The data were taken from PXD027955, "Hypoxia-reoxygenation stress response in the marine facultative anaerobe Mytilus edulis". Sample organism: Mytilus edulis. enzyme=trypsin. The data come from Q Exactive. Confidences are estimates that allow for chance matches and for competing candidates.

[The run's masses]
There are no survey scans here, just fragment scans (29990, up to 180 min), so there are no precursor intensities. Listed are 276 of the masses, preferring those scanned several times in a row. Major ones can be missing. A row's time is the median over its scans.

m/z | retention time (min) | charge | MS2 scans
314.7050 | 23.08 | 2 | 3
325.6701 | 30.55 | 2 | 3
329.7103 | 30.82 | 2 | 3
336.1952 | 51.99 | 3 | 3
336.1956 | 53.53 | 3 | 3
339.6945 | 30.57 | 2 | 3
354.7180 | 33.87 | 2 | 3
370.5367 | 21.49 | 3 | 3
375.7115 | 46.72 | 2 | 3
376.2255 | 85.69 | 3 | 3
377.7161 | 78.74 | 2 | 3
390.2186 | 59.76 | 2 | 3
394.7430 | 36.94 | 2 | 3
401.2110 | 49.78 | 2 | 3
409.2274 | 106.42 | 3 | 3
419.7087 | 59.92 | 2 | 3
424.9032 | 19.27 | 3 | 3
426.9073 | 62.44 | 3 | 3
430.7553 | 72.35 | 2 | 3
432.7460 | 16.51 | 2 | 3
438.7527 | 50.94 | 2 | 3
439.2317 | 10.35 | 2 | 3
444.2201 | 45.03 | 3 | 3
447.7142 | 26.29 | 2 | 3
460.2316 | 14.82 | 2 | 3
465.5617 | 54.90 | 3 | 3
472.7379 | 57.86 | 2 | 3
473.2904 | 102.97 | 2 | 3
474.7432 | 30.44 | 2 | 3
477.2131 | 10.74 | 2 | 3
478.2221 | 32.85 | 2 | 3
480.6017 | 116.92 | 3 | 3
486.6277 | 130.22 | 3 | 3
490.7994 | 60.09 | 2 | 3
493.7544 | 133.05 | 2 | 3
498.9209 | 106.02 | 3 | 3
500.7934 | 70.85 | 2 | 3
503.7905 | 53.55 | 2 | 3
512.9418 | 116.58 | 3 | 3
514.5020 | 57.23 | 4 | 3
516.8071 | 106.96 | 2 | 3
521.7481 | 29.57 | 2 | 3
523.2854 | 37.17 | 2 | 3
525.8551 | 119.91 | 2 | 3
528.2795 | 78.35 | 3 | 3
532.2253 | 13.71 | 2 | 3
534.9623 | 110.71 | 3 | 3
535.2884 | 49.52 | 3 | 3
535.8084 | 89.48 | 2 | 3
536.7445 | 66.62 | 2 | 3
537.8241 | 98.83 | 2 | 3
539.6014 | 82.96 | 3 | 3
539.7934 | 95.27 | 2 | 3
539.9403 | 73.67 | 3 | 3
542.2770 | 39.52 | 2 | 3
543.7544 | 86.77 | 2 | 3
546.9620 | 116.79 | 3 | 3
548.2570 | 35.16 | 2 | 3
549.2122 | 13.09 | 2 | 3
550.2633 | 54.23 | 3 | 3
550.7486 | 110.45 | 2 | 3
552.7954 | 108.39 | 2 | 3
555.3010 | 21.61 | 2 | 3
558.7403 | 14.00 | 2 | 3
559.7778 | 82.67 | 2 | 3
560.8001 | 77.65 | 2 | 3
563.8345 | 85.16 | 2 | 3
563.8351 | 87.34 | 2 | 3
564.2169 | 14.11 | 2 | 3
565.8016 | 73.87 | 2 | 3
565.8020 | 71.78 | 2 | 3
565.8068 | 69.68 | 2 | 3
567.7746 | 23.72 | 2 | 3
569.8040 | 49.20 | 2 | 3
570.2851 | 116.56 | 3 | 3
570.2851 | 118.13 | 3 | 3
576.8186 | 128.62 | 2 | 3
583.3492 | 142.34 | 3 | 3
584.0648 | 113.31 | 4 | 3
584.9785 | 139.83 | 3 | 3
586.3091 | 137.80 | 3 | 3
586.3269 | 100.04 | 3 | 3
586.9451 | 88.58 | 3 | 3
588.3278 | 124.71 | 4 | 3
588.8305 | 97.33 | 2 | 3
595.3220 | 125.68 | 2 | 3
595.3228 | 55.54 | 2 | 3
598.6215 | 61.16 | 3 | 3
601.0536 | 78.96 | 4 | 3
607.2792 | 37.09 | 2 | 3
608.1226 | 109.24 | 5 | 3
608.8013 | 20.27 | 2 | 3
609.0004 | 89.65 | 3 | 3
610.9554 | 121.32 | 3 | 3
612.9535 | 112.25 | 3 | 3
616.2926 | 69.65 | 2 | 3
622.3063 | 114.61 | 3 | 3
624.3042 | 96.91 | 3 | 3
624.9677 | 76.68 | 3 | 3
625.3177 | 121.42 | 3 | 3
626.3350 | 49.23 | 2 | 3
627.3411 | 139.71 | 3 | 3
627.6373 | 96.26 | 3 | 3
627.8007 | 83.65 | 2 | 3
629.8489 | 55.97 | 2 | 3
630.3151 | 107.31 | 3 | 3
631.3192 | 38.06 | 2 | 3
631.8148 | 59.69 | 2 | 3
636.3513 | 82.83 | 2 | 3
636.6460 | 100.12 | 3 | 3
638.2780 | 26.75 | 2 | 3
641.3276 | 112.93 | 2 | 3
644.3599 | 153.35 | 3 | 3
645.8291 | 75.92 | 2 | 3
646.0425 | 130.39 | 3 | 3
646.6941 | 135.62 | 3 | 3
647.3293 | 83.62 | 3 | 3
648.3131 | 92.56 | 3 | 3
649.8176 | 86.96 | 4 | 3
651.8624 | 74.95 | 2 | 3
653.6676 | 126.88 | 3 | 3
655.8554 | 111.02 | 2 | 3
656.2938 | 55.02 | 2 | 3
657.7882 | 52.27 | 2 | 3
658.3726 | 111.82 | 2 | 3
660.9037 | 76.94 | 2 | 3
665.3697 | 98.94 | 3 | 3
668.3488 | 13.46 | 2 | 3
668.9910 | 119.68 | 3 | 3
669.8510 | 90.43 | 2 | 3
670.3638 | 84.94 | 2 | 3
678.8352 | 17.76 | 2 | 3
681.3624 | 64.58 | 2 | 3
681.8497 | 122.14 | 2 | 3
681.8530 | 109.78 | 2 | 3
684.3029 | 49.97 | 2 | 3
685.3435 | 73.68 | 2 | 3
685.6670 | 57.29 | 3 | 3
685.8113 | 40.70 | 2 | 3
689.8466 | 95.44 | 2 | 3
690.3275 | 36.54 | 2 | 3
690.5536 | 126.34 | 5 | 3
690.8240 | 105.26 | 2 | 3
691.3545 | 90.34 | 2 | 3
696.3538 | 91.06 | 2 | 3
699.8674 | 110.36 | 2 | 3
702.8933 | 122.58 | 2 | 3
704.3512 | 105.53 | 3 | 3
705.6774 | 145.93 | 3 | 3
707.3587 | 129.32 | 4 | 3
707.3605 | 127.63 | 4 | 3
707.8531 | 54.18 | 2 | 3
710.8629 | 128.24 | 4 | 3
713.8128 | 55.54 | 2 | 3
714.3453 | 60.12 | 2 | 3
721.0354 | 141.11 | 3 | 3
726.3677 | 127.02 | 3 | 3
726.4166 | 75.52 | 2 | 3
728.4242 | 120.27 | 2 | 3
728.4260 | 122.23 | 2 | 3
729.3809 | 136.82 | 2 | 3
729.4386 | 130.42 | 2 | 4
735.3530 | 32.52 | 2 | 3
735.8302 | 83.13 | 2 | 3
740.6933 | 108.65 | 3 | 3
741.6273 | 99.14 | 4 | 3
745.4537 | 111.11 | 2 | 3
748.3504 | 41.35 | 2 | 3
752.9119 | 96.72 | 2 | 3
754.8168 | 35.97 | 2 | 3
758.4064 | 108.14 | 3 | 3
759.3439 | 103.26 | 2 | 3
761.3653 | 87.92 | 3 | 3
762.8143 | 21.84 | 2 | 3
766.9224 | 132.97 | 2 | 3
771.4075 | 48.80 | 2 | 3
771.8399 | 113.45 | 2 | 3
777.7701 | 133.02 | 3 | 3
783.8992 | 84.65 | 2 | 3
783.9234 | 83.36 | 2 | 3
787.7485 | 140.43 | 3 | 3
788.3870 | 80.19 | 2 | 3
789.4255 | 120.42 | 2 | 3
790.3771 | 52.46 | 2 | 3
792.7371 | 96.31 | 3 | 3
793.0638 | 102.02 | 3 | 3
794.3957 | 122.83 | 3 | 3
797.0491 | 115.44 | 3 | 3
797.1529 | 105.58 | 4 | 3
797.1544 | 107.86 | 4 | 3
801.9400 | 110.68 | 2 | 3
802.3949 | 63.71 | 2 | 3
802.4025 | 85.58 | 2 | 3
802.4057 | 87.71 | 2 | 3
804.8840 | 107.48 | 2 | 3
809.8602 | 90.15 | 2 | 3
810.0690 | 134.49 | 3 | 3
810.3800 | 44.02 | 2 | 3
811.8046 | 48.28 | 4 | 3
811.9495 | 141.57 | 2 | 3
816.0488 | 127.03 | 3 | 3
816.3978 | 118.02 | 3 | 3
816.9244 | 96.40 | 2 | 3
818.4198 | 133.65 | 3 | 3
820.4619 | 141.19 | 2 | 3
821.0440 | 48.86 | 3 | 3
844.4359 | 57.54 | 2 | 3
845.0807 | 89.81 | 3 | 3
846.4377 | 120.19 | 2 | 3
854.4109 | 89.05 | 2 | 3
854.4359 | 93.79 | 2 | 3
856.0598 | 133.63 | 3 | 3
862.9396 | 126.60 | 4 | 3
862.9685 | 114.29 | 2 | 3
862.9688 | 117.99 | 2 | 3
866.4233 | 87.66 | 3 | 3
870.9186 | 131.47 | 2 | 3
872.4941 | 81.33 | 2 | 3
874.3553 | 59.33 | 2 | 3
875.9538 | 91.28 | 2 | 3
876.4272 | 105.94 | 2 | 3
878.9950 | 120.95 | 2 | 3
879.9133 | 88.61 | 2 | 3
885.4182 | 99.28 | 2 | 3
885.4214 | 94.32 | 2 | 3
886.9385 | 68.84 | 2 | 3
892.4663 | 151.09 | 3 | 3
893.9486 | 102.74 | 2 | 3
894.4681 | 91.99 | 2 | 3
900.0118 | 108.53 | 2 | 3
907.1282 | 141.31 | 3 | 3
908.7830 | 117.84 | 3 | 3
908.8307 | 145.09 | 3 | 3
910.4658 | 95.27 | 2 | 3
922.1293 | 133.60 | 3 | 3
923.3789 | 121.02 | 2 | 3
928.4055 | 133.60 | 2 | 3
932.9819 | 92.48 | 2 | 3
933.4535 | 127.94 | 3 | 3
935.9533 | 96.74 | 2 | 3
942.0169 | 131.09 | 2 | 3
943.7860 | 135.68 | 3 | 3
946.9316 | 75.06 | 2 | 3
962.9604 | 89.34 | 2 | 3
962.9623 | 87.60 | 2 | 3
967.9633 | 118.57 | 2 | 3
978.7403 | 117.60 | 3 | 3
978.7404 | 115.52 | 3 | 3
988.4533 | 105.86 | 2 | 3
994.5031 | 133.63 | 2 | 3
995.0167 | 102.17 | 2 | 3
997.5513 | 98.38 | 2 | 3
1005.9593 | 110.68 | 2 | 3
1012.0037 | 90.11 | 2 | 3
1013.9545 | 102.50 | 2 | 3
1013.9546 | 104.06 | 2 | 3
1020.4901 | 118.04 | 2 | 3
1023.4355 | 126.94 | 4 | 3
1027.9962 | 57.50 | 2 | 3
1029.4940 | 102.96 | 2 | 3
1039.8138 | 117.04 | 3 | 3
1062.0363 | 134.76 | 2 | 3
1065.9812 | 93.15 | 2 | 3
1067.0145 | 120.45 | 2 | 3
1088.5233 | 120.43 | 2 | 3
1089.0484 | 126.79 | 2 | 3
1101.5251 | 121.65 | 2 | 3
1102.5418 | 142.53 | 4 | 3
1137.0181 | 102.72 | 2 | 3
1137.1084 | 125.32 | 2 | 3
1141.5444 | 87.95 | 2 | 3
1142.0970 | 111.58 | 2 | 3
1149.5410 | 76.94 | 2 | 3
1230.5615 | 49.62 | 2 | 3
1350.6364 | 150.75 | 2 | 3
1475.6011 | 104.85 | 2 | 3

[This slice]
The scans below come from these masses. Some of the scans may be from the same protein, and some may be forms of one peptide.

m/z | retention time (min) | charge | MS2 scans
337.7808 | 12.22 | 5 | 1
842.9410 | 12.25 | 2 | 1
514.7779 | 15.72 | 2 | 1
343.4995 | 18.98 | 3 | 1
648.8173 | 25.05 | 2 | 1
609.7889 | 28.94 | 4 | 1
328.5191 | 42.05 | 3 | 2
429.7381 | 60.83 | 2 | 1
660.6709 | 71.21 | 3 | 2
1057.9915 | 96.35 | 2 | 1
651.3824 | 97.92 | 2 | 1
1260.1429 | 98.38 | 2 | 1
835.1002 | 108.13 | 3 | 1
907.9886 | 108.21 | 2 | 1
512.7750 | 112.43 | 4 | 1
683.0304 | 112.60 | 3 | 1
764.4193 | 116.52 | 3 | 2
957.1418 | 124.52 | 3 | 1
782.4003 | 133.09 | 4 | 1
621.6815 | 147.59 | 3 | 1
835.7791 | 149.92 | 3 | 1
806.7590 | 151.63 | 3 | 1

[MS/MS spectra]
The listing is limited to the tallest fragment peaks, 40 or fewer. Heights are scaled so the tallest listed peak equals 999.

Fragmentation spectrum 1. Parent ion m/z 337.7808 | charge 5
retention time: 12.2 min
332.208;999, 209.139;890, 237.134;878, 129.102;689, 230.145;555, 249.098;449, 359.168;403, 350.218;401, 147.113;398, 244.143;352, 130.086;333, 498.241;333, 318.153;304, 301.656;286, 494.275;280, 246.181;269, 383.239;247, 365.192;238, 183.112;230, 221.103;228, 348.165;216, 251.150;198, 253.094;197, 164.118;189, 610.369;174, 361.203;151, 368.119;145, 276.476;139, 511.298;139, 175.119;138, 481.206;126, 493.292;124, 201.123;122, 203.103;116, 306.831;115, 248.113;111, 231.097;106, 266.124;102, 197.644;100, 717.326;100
Proposed sequence: HVLHDDKTEVQHVK, high, 99%
Source protein: Winged helix-turn-helix domain-containing protein (MEDL_20272, A0A8S3RBI2)
Annotated peaks: 147.113 is y_1, 246.181 is y_2, 383.239 is y_3, 511.298 is y_4, 610.369 is y_5, 237.134 is b_2, 350.218 is b_3, 244.143 is b_4++, 301.656 is b_5++, 717.326 is b_6, 359.168 is b_6++, 129.102 is y_1-H2O, 130.086 is y_1-NH3, 494.275 is y_4-NH3, 361.203 is y_6-H2O++, 332.208 is b_3-H2O, 209.139 is a_2, 203.103 is internal-TE-CO, 231.097 is internal-TE, 251.150 is internal-LH, 253.094 is internal-HD, 266.124 is internal-QH, 365.192 is internal-VQH, 368.119 is internal-HDD, 481.206 is internal-LHDD

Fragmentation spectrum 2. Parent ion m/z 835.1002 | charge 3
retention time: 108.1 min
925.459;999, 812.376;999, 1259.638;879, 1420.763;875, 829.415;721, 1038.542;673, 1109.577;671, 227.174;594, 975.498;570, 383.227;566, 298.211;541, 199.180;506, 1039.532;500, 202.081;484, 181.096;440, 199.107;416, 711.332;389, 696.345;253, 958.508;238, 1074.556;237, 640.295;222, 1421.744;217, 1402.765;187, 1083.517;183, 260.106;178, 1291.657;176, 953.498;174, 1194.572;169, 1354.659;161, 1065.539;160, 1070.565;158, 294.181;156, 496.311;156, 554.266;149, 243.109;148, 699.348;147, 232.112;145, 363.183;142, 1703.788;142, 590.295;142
Proposed sequence: QMPTIAANQQPTIAIITANYSEK, fairly high, 90%
Source protein: Winged helix-turn-helix domain-containing protein (MEDL_20272, A0A8S3RBI2)
Annotated peaks: 363.183 is y_3, 640.295 is y_5, 711.332 is y_6, 812.376 is y_7, 925.459 is y_8, 1038.542 is y_9, 1109.577 is y_10, 1420.763 is y_13, 260.106 is b_2, 1083.517 is b_10, 1402.765 is y_13-H2O, 1065.539 is y_20-NH3++, 554.266 is b_5-NH3, 696.345 is b_7-NH3, 232.112 is a_2, 829.415 is p-NH3+++, 181.096 is internal-PT-H2O, 199.107 is internal-PT, 199.180 is internal-II-CO, 227.174 is internal-II, 243.109 is internal-NQ, 298.211 is internal-IAI, 383.227 is internal-PTIA, 496.311 is internal-PTIAI

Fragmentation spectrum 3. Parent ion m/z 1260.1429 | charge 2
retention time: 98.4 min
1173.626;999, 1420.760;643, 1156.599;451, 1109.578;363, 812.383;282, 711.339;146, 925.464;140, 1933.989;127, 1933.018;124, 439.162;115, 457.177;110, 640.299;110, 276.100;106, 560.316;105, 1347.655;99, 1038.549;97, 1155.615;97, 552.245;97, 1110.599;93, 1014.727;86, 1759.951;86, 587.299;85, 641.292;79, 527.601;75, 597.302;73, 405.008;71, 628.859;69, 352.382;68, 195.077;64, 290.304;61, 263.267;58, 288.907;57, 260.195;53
Compared with scan 2, this peptide measures about 15.99 Da heavier. Shared peaks include scan 2's y_5, y_6, y_7, y_8, y_9, y_10 and y_13. Shifted by that mass: scan 2's b_2 to 276.100.
Proposed sequence: QM[Oxidation]PTIAANQQPTIAIITANYSEK, fairly high, 90%
Source protein: Winged helix-turn-helix domain-containing protein (MEDL_20272, A0A8S3RBI2)
Annotated peaks: 640.299 is y_5, 711.339 is y_6, 812.383 is y_7, 925.464 is y_8, 1038.549 is y_9, 1109.578 is y_10, 1420.760 is y_13, 1933.018 is y_18, 276.100 is b_2, 457.177 is b_4-NH3, 641.292 is b_6-NH3

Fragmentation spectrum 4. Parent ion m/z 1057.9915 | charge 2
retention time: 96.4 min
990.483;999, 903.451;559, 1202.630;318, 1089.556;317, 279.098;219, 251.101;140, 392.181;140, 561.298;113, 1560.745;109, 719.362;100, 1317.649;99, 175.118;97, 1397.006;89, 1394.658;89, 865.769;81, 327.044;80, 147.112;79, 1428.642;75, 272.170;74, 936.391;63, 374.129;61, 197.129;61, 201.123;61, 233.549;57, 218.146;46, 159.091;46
Proposed sequence: DYLYNEDLVSPSSAPTTSR, fairly high, 90%
Source protein: Uncharacterized protein (MEDL_40142, A0A8S3SZ90)
Annotated peaks: 175.118 is y_1, 561.298 is y_5, 719.362 is y_7, 903.451 is y_9, 990.483 is y_10, 1089.556 is y_11, 1202.630 is y_12, 1317.649 is y_13, 1560.745 is y_15, 279.098 is b_2, 392.181 is b_3, 251.101 is a_2

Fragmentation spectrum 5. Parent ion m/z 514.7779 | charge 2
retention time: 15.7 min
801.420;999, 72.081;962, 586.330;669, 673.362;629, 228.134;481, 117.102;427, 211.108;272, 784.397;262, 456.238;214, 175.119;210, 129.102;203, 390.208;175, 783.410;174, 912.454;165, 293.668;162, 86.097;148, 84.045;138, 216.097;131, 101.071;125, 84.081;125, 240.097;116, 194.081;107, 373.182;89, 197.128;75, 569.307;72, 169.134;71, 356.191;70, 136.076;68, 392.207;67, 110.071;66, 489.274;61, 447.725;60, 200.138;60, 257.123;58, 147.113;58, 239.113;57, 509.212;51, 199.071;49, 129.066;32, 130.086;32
Proposed sequence: VQQSPVSQR, high, 99%
Source protein: Peroxisomal membrane protein PEX14 (MEDL_43298, A0A8S3TNN7)
Annotated peaks: 175.119 is y_1, 390.208 is y_3, 489.274 is y_4, 586.330 is y_5, 293.668 is y_5++, 673.362 is y_6, 801.420 is y_7, 228.134 is b_2, 356.191 is b_3, 373.182 is y_3-NH3, 569.307 is y_5-NH3, 783.410 is y_7-H2O, 784.397 is y_7-NH3, 392.207 is y_7-H2O++, 912.454 is y_8-NH3, 456.238 is y_8-H2O++, 211.108 is b_2-NH3, 200.138 is a_2, 169.134 is internal-PV-CO, 197.128 is internal-PV, 216.097 is internal-QS, 257.123 is internal-QQ, 72.081 is imm. V, 84.045 is imm. Q-NH3, 101.071 is imm. Q

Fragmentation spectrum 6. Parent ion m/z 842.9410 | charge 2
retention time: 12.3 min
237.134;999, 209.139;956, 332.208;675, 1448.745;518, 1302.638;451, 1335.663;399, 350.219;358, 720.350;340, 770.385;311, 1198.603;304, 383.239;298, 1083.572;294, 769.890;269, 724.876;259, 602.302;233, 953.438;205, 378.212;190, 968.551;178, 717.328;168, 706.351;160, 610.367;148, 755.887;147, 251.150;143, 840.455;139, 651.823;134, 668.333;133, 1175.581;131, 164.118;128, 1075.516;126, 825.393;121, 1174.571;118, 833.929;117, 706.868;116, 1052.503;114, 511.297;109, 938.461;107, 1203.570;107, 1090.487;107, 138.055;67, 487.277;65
The same neutral mass as scan 1, in a different charge state and at about the same time. The peaks in common include scan 1's b_2, b_3, b_6, y_3, y_4 and y_5.
Proposed sequence: HVLHDDKTEVQHVK, high, 99%
Source protein: Winged helix-turn-helix domain-containing protein (MEDL_20272, A0A8S3RBI2)
Annotated peaks: 383.239 is y_3, 511.297 is y_4, 610.367 is y_5, 840.455 is y_7, 968.551 is y_8, 1083.572 is y_9, 1198.603 is y_10, 1335.663 is y_11, 668.333 is y_11++, 1448.745 is y_12, 724.876 is y_12++, 237.134 is b_2, 350.219 is b_3, 487.277 is b_4, 602.302 is b_5, 717.328 is b_6, 1075.516 is b_9, 1174.571 is b_10, 1302.638 is b_11, 651.823 is b_11++, 720.350 is b_12++, 769.890 is b_13++, 332.208 is b_3-H2O, 209.139 is a_2, 833.929 is p-H2O++, 251.150 is internal-LH, 770.385 is b_13++ isotope, 1175.581 is b_10 isotope

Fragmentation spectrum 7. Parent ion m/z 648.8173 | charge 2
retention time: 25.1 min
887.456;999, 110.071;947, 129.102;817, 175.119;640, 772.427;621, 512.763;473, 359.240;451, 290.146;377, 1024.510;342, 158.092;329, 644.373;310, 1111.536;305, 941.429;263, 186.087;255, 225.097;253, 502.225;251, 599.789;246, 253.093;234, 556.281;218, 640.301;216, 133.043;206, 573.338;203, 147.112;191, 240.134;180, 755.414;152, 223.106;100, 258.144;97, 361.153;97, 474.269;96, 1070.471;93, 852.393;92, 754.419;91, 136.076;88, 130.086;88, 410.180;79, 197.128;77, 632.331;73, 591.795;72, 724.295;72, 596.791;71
Proposed sequence: NASHDQAVDAIR, high, 99%
Source protein: MPDZ (MEDL_60735, A0A8S3V2I2)
Annotated peaks: 175.119 is y_1, 359.240 is y_3, 474.269 is y_4, 573.338 is y_5, 644.373 is y_6, 772.427 is y_7, 887.456 is y_8, 1024.510 is y_9, 512.763 is y_9++, 1111.536 is y_10, 556.281 is y_10++, 591.795 is y_11++, 186.087 is b_2, 410.180 is b_4, 724.295 is b_7, 754.419 is y_7-H2O, 755.414 is y_7-NH3, 158.092 is a_2, 640.301 is p-NH3++, 225.097 is internal-SH, 253.093 is internal-HD, 110.071 is imm. H

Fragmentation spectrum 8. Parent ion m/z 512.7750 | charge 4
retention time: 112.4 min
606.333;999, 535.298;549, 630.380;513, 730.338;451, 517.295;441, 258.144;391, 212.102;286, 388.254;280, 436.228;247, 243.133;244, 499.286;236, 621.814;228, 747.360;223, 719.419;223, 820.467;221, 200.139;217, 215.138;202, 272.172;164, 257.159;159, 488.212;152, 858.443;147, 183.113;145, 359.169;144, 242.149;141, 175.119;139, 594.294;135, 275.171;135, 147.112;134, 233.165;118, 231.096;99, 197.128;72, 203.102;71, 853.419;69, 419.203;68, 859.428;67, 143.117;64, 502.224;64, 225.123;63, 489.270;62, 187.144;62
Proposed sequence: TEDRLDKIESMVIELQK via the M+1 peak, high, 99%
Source protein: Peroxisomal membrane protein PEX14 (MEDL_43298, A0A8S3TNN7)
Annotated peaks: 147.112 is y_1, 275.171 is y_2, 388.254 is y_3, 517.295 is y_4, 630.380 is y_5, 606.333 is y_15+++, 231.096 is b_2, 502.224 is b_4, 730.338 is b_6, 594.294 is b_10++, 257.159 is y_2-H2O, 258.144 is y_2-NH3, 499.286 is y_4-H2O, 203.102 is a_2, 215.138 is internal-IE-CO, 225.123 is internal-IE-H2O, 242.149 is internal-LQ, 243.133 is internal-IE

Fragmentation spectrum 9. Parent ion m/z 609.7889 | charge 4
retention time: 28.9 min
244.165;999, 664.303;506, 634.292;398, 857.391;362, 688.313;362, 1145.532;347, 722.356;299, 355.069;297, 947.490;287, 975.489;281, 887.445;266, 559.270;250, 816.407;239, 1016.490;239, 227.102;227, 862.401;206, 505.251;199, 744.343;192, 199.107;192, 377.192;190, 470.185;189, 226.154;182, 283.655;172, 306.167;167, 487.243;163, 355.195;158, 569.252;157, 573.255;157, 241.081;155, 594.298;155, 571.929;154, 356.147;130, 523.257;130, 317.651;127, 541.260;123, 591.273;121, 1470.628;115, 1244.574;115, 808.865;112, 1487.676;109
Proposed sequence: no reliable match

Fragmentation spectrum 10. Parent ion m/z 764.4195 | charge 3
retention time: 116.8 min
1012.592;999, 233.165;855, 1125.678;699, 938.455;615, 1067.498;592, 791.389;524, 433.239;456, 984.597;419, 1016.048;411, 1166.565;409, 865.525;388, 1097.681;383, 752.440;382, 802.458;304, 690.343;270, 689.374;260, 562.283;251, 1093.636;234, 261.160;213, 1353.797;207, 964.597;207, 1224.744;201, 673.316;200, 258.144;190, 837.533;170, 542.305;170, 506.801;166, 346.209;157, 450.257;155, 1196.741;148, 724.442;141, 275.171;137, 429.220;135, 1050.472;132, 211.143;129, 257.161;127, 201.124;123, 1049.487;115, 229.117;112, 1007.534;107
Proposed sequence: FISANRLPLIVEFTQESAQK, medium, 75%; alternatively other, very low, 25%
Annotated peaks: 275.171 is y_2, 346.209 is y_3, 433.239 is y_4, 562.283 is y_5, 690.343 is y_6, 791.389 is y_7, 938.455 is y_8, 1067.498 is y_9, 1166.565 is y_10, 1016.048 is y_18++, 261.160 is b_2, 689.374 is b_6, 802.458 is b_7, 450.257 is b_8++, 1012.592 is b_9, 506.801 is b_9++, 1125.678 is b_10, 1224.744 is b_11, 1353.797 is b_12, 257.161 is y_2-H2O, 258.144 is y_2-NH3, 673.316 is y_6-NH3, 1049.487 is y_9-H2O, 1050.472 is y_9-NH3, 1007.534 is y_18-NH3++, 233.165 is a_2, 984.597 is a_9, 1097.681 is a_10, 201.124 is internal-IS, 211.143 is internal-LP, 229.117 is internal-VE, 429.220 is internal-SANR

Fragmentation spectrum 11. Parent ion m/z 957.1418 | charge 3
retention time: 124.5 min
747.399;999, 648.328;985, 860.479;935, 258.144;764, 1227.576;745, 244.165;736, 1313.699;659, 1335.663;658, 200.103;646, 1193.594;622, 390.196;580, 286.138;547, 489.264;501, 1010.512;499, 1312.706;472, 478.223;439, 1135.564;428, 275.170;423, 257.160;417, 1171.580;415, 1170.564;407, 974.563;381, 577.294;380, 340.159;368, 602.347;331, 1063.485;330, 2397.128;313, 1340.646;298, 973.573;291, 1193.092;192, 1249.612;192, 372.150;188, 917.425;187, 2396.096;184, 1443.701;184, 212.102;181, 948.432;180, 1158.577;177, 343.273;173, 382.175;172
Proposed sequence: AQGDLDSYGRPQLQIGFNC[Carbamidomethyl]FLVDQK, fairly high, 90%
Source protein: Winged helix-turn-helix domain-containing protein (MEDL_20272, A0A8S3RBI2)
Annotated peaks: 275.170 is y_2, 390.196 is y_3, 489.264 is y_4, 602.347 is y_5, 1170.564 is y_9, 1227.576 is y_10, 1340.646 is y_11, 1010.512 is y_17++, 1135.564 is y_19++, 1193.092 is y_20++, 1249.612 is y_21++, 1335.663 is y_23++, 200.103 is b_2, 372.150 is b_4, 1063.485 is b_10, 257.160 is y_2-H2O, 258.144 is y_2-NH3, 286.138 is internal-GDL

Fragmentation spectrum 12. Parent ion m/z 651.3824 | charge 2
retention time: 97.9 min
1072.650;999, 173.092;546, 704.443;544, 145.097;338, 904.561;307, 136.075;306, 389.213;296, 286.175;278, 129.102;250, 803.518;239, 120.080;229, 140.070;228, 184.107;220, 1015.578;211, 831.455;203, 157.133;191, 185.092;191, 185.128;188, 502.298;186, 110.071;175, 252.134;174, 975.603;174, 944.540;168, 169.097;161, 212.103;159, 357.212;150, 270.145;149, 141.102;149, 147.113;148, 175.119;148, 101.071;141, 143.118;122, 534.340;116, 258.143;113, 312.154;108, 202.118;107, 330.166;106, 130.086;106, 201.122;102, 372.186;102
Proposed sequence: QTPATVGILVFR, high, 99%
Source protein: MPDZ (MEDL_60735, A0A8S3V2I2)
Annotated peaks: 175.119 is y_1, 534.340 is y_4, 704.443 is y_6, 803.518 is y_7, 904.561 is y_8, 975.603 is y_9, 1072.650 is y_10, 212.103 is b_2-H2O, 101.071 is a_1, 202.118 is a_2, 252.134 is internal-TPA-H2O, 258.143 is internal-TVG, 270.145 is internal-TPA, 120.080 is imm. F
Another precursor seems to contribute: TAIAIDTIINQK/2 at m/z 650.88, with 147.113 is y_1, 173.092 is b_2, 286.175 is b_3, 357.212 is b_4, 389.213 is y_3, 502.298 is y_4, 831.455 is y_7, 944.540 is y_8, 1015.578 is y_9

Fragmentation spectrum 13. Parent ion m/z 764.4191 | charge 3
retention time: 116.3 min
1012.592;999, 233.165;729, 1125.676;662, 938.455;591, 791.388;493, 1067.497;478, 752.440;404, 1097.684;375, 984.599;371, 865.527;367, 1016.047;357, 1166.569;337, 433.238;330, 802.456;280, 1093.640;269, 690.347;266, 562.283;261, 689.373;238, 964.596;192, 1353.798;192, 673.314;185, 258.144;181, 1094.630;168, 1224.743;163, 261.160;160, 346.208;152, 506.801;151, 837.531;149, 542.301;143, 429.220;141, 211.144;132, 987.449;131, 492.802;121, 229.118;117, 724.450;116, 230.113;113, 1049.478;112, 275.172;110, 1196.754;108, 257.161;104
Proposed sequence: FISANRLPLIVEFTQESAQK, medium, 75%; alternatively other, very low, 25%
Annotated peaks: 275.172 is y_2, 346.208 is y_3, 433.238 is y_4, 562.283 is y_5, 690.347 is y_6, 791.388 is y_7, 938.455 is y_8, 1067.497 is y_9, 1166.569 is y_10, 1016.047 is y_18++, 261.160 is b_2, 689.373 is b_6, 802.456 is b_7, 1012.592 is b_9, 506.801 is b_9++, 1125.676 is b_10, 1224.743 is b_11, 1353.798 is b_12, 257.161 is y_2-H2O, 258.144 is y_2-NH3, 673.314 is y_6-NH3, 233.165 is a_2, 984.599 is a_9, 1097.684 is a_10, 1196.754 is a_11, 211.144 is internal-LP, 229.118 is internal-VE, 230.113 is internal-TQ, 429.220 is internal-SANR

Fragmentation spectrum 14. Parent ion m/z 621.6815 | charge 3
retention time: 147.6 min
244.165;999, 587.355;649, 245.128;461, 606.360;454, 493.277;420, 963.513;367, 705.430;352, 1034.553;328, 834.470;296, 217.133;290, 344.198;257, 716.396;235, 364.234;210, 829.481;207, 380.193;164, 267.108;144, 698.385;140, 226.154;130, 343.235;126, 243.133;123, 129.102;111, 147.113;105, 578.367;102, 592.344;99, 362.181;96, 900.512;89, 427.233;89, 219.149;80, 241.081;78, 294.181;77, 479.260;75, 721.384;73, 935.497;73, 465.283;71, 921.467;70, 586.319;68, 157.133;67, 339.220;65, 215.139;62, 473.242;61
Proposed sequence: LLHELVEEALEPFVPK, high, 99%
Source protein: glutamate-5-semialdehyde dehydrogenase (MEDL_37735, A0A8S3SSL5)
Annotated peaks: 147.113 is y_1, 244.165 is y_2, 343.235 is y_3, 587.355 is y_5, 294.181 is y_5++, 716.396 is y_6, 829.481 is y_7, 900.512 is y_8, 364.234 is b_3, 493.277 is b_4, 606.360 is b_5, 705.430 is b_6, 834.470 is b_7, 963.513 is b_8, 1034.553 is b_9, 129.102 is y_1-H2O, 226.154 is y_2-H2O, 698.385 is y_6-H2O, 465.283 is a_4, 578.367 is a_5, 215.139 is internal-EL-CO, 217.133 is internal-PF-CO, 243.133 is internal-EL, 245.128 is internal-PF, 267.108 is internal-HE, 344.198 is internal-PFV, 362.181 is internal-LHE-H2O, 380.193 is internal-LHE, 473.242 is internal-EPFV, 479.260 is internal-HELV

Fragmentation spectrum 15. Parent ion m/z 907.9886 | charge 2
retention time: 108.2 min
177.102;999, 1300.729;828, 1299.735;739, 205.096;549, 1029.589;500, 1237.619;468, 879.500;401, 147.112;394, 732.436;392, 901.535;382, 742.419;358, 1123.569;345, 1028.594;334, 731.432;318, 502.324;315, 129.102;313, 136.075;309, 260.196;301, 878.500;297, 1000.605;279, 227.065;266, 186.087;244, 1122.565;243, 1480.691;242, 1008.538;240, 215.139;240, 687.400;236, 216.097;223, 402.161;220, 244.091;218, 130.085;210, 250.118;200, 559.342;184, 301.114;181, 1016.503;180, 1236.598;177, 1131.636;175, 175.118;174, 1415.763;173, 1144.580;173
Proposed sequence: ITNADPAMVTIQLGELK via the M+1 peak, fairly high, 85%; alternatively ITN[Deamidated]ADPAMVTIQLGELK, very low, 15%
Either deamidation, or the instrument picked a heavier isotope.
Source protein: Winged helix-turn-helix domain-containing protein (MEDL_20272, A0A8S3RBI2)
Annotated peaks for the first candidate: 147.112 is y_1, 260.196 is y_2, 559.342 is y_5, 687.400 is y_6, 901.535 is y_8, 1000.605 is y_9, 1131.636 is y_10, 1299.735 is y_12, 215.139 is b_2, 129.102 is y_1-H2O, 130.085 is y_1-NH3, 1237.619 is b_12-H2O, 301.114 is internal-NAD, 402.161 is internal-TNAD, 1300.729 is y_12 isotope

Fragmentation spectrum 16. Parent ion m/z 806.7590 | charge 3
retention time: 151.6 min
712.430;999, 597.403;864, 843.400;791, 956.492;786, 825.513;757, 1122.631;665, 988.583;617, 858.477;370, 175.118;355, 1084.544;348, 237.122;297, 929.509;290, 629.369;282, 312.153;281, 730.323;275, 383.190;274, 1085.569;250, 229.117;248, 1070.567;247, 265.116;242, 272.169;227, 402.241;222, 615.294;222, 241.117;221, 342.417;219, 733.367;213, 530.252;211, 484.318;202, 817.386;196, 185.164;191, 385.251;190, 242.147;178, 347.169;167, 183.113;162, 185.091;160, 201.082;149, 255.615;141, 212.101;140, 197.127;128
Proposed sequence: KEDIEDLLQMTNYIDLVIPR, high, 99%
Source protein: glutamate-5-semialdehyde dehydrogenase (MEDL_37735, A0A8S3SSL5)
Annotated peaks: 175.118 is y_1, 272.169 is y_2, 385.251 is y_3, 484.318 is y_4, 597.403 is y_5, 712.430 is y_6, 825.513 is y_7, 988.583 is y_8, 615.294 is b_5, 730.323 is b_6, 843.400 is b_7, 956.492 is b_8, 1084.544 is b_9, 241.117 is b_2-NH3, 229.117 is internal-DI, 242.147 is internal-LQ

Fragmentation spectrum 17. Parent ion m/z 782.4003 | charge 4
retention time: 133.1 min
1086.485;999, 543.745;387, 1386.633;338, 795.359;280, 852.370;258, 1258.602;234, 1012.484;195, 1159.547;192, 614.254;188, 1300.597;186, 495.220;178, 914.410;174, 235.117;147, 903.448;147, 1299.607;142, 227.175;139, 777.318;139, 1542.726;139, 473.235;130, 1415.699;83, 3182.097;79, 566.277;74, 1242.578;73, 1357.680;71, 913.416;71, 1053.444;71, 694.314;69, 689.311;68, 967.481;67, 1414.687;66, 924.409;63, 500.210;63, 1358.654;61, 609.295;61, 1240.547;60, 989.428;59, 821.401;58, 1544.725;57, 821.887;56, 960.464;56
Proposed sequence: LLGSFQNIEHVFVVGVSGGVPHYTDYYK via the M+1 peak, fairly high, 85%; alternatively other, very low, 15%
Source protein: Winged helix-turn-helix domain-containing protein (MEDL_20272, A0A8S3RBI2)
Annotated peaks: 473.235 is y_3, 689.311 is y_5, 852.370 is y_6, 989.428 is y_7, 495.220 is y_7++, 1086.485 is y_8, 543.745 is y_8++, 1242.578 is y_10, 1299.607 is y_11, 1386.633 is y_12, 1542.726 is y_14, 821.401 is y_15++, 227.175 is b_2, 235.117 is internal-PH, 614.254 is internal-PHYTD, 777.318 is internal-PHYTDY

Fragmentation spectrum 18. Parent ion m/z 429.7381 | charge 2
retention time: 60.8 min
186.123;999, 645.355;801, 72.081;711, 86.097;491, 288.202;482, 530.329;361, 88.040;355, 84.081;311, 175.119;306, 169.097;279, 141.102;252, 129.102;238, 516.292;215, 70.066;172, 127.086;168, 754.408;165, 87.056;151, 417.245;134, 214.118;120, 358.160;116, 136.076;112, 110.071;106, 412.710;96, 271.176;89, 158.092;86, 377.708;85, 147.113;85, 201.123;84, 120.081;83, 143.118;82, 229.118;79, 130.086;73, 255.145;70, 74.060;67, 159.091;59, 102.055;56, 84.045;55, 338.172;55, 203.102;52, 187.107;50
Proposed sequence: NVDLEIR, high, 99%
Source protein: Winged helix-turn-helix domain-containing protein (MEDL_20272, A0A8S3RBI2)
Annotated peaks: 175.119 is y_1, 288.202 is y_2, 417.245 is y_3, 530.329 is y_4, 645.355 is y_5, 214.118 is b_2, 158.092 is y_1-NH3, 271.176 is y_2-NH3, 87.056 is a_1, 186.123 is a_2, 201.123 is internal-DL-CO, 229.118 is internal-DL, 358.160 is internal-DLE, 72.081 is imm. V, 84.045 is imm. E-H2O, 86.097 is imm. L/I, 88.040 is imm. D, 102.055 is imm. E

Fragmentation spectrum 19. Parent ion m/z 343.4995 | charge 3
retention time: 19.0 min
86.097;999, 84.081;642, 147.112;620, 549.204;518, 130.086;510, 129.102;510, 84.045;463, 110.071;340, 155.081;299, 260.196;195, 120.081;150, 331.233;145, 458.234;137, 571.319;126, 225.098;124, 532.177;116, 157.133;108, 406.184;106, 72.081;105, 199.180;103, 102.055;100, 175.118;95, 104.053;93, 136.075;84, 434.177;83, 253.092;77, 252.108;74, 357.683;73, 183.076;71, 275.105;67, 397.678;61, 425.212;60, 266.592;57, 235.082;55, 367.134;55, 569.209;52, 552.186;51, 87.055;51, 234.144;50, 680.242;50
Proposed sequence: EANHDMALK, high, 99%
Source protein: glutamate-5-semialdehyde dehydrogenase (MEDL_37735, A0A8S3SSL5)
Annotated peaks: 147.112 is y_1, 260.196 is y_2, 331.233 is y_3, 357.683 is y_6++, 129.102 is y_1-H2O, 130.086 is y_1-NH3, 183.076 is b_2-H2O, 434.177 is b_4-H2O, 549.204 is b_5-H2O, 275.105 is b_5-H2O++, 680.242 is b_6-H2O, 102.055 is a_1, 225.098 is internal-HD-CO, 252.108 is internal-NH, 253.092 is internal-HD, 367.134 is internal-NHD, 84.045 is imm. E-H2O, 84.081 is imm. K-NH3, 86.097 is imm. L/I, 87.055 is imm. N, 104.053 is imm. M, 110.071 is imm. H

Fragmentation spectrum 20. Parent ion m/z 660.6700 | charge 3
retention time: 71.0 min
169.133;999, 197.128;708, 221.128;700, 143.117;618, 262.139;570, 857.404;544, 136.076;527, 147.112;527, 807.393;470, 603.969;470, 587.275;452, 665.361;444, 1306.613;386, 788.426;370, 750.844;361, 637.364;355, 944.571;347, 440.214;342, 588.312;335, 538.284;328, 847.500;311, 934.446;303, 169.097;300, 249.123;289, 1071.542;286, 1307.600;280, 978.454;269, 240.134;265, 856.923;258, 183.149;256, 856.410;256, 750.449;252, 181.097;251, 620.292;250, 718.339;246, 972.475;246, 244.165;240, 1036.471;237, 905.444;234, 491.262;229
Proposed sequence: GIPVLGHSEGVC[Carbamidomethyl]HVYIDK, high, 99%
Source protein: glutamate-5-semialdehyde dehydrogenase (MEDL_37735, A0A8S3SSL5)
Annotated peaks: 147.112 is y_1, 262.139 is y_2, 538.284 is y_4, 637.364 is y_5, 934.446 is y_7, 1306.613 is y_11, 750.844 is y_13++, 807.393 is y_14++, 856.923 is y_15++, 905.444 is y_16++, 603.969 is y_16+++, 143.117 is a_2, 136.076 is imm. Y

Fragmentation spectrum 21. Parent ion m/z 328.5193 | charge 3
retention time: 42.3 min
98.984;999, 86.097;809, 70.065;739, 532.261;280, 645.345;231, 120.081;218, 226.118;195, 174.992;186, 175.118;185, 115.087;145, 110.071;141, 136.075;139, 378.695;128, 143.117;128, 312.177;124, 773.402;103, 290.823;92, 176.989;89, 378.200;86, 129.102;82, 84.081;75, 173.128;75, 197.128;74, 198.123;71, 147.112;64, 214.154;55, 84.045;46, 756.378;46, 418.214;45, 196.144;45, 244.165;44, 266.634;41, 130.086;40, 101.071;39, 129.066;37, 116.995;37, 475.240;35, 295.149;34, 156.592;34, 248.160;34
Proposed sequence: LPQIGYHR, high, 99%
Source protein: Winged helix-turn-helix domain-containing protein (MEDL_20272, A0A8S3RBI2)
Annotated peaks: 175.118 is y_1, 312.177 is y_2, 156.592 is y_2++, 475.240 is y_3, 532.261 is y_4, 266.634 is y_4++, 645.345 is y_5, 773.402 is y_6, 290.823 is y_7+++, 295.149 is y_2-NH3, 756.378 is y_6-NH3, 378.695 is y_6-NH3++, 198.123 is internal-PQ-CO, 226.118 is internal-PQ, 70.065 is imm. P, 84.045 is imm. Q-NH3, 86.097 is imm. L/I, 101.071 is imm. Q, 110.071 is imm. H, 136.075 is imm. Y

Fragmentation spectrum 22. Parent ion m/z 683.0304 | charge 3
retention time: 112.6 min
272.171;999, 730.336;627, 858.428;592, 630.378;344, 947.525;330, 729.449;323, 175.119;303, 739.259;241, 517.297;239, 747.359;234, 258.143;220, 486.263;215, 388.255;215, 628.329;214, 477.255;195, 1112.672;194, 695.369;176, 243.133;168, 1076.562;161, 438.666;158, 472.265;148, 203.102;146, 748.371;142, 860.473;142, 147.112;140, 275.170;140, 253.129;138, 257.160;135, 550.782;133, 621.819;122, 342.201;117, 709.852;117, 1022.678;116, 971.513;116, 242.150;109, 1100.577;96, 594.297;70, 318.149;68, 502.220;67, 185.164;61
Proposed sequence: TEDRLDKIESMVIELQK, high, 99%
Source protein: Peroxisomal membrane protein PEX14 (MEDL_43298, A0A8S3TNN7)
Annotated peaks: 147.112 is y_1, 275.170 is y_2, 388.255 is y_3, 517.297 is y_4, 630.378 is y_5, 729.449 is y_6, 947.525 is y_8, 1076.562 is y_9, 502.220 is b_4, 730.336 is b_6, 858.428 is b_7, 971.513 is b_8, 486.263 is b_8++, 550.782 is b_9++, 594.297 is b_10++, 257.160 is y_2-H2O, 258.143 is y_2-NH3, 477.255 is b_8-H2O++, 203.102 is a_2, 242.150 is internal-LQ, 243.133 is internal-IE, 318.149 is internal-SMV, 342.201 is internal-VIE

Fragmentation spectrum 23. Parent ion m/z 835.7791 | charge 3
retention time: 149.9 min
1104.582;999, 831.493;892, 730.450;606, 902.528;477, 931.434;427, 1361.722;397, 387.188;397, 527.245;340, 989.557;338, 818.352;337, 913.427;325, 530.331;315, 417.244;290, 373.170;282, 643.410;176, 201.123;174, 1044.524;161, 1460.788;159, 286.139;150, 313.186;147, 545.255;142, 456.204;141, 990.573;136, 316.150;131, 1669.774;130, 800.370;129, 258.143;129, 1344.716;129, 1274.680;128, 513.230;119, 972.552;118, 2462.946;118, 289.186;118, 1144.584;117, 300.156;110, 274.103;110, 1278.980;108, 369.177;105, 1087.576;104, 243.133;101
Proposed sequence: unknown

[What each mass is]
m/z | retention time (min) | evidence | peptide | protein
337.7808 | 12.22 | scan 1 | HVLHDDKTEVQHVK | Winged helix-turn-helix domain-containing protein (A0A8S3RBI2)
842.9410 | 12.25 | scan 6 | HVLHDDKTEVQHVK | Winged helix-turn-helix domain-containing protein (A0A8S3RBI2)
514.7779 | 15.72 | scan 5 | VQQSPVSQR | Peroxisomal membrane protein PEX14 (A0A8S3TNN7)
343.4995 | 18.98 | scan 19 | EANHDMALK | glutamate-5-semialdehyde dehydrogenase (A0A8S3SSL5)
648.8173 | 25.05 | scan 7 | NASHDQAVDAIR | MPDZ (A0A8S3V2I2)
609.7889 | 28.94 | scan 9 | unknown | -
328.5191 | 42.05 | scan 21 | LPQIGYHR | Winged helix-turn-helix domain-containing protein (A0A8S3RBI2)
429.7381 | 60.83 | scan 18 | NVDLEIR | Winged helix-turn-helix domain-containing protein (A0A8S3RBI2)
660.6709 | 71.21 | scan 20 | GIPVLGHSEGVC[Carbamidomethyl]HVYIDK | glutamate-5-semialdehyde dehydrogenase (A0A8S3SSL5)
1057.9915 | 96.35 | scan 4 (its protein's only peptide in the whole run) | DYLYNEDLVSPSSAPTTSR | Uncharacterized protein (A0A8S3SZ90) (rests on one peptide)
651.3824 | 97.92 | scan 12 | QTPATVGILVFR | MPDZ (A0A8S3V2I2)
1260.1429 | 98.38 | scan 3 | QM[Oxidation]PTIAANQQPTIAIITANYSEK | Winged helix-turn-helix domain-containing protein (A0A8S3RBI2)
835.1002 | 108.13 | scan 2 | QMPTIAANQQPTIAIITANYSEK | Winged helix-turn-helix domain-containing protein (A0A8S3RBI2)
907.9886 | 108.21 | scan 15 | ITNADPAMVTIQLGELK via the M+1 peak | Winged helix-turn-helix domain-containing protein (A0A8S3RBI2)
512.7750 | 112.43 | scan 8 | TEDRLDKIESMVIELQK via the M+1 peak | Peroxisomal membrane protein PEX14 (A0A8S3TNN7)
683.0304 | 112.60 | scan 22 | TEDRLDKIESMVIELQK | Peroxisomal membrane protein PEX14 (A0A8S3TNN7)
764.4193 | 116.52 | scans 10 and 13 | FISANRLPLIVEFTQESAQK (uncertain) | -
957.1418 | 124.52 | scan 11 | AQGDLDSYGRPQLQIGFNC[Carbamidomethyl]FLVDQK | Winged helix-turn-helix domain-containing protein (A0A8S3RBI2)
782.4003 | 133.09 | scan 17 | LLGSFQNIEHVFVVGVSGGVPHYTDYYK via the M+1 peak | Winged helix-turn-helix domain-containing protein (A0A8S3RBI2)
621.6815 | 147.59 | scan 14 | LLHELVEEALEPFVPK | glutamate-5-semialdehyde dehydrogenase (A0A8S3SSL5)
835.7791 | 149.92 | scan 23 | unknown | -
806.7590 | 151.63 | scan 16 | KEDIEDLLQMTNYIDLVIPR | glutamate-5-semialdehyde dehydrogenase (A0A8S3SSL5)

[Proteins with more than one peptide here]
- Scans 1, 2, 3, 6, 11, 15, 17, 18 and 21: 7 peptides of Winged helix-turn-helix domain-containing protein (MEDL_20272, A0A8S3RBI2). These scans cover residues 91-115, 201-207, 256-272, 289-325, 365-372 and 385-412 of its 635 residues.
- Scans 5, 8 and 22: 2 peptides of Peroxisomal membrane protein PEX14 (MEDL_43298, A0A8S3TNN7). These scans cover residues 39-47 and 145-161 of its 230 residues.
- Scans 7 and 12: 2 peptides of MPDZ (MEDL_60735, A0A8S3V2I2). These scans cover residues 617-628 and 1041-1052 of its 1249 residues.
- Scans 14, 16, 19 and 20: 4 peptides of glutamate-5-semialdehyde dehydrogenase (MEDL_37735, A0A8S3SSL5). These scans cover residues 252-267, 276-295 and 310-336 of its 534 residues.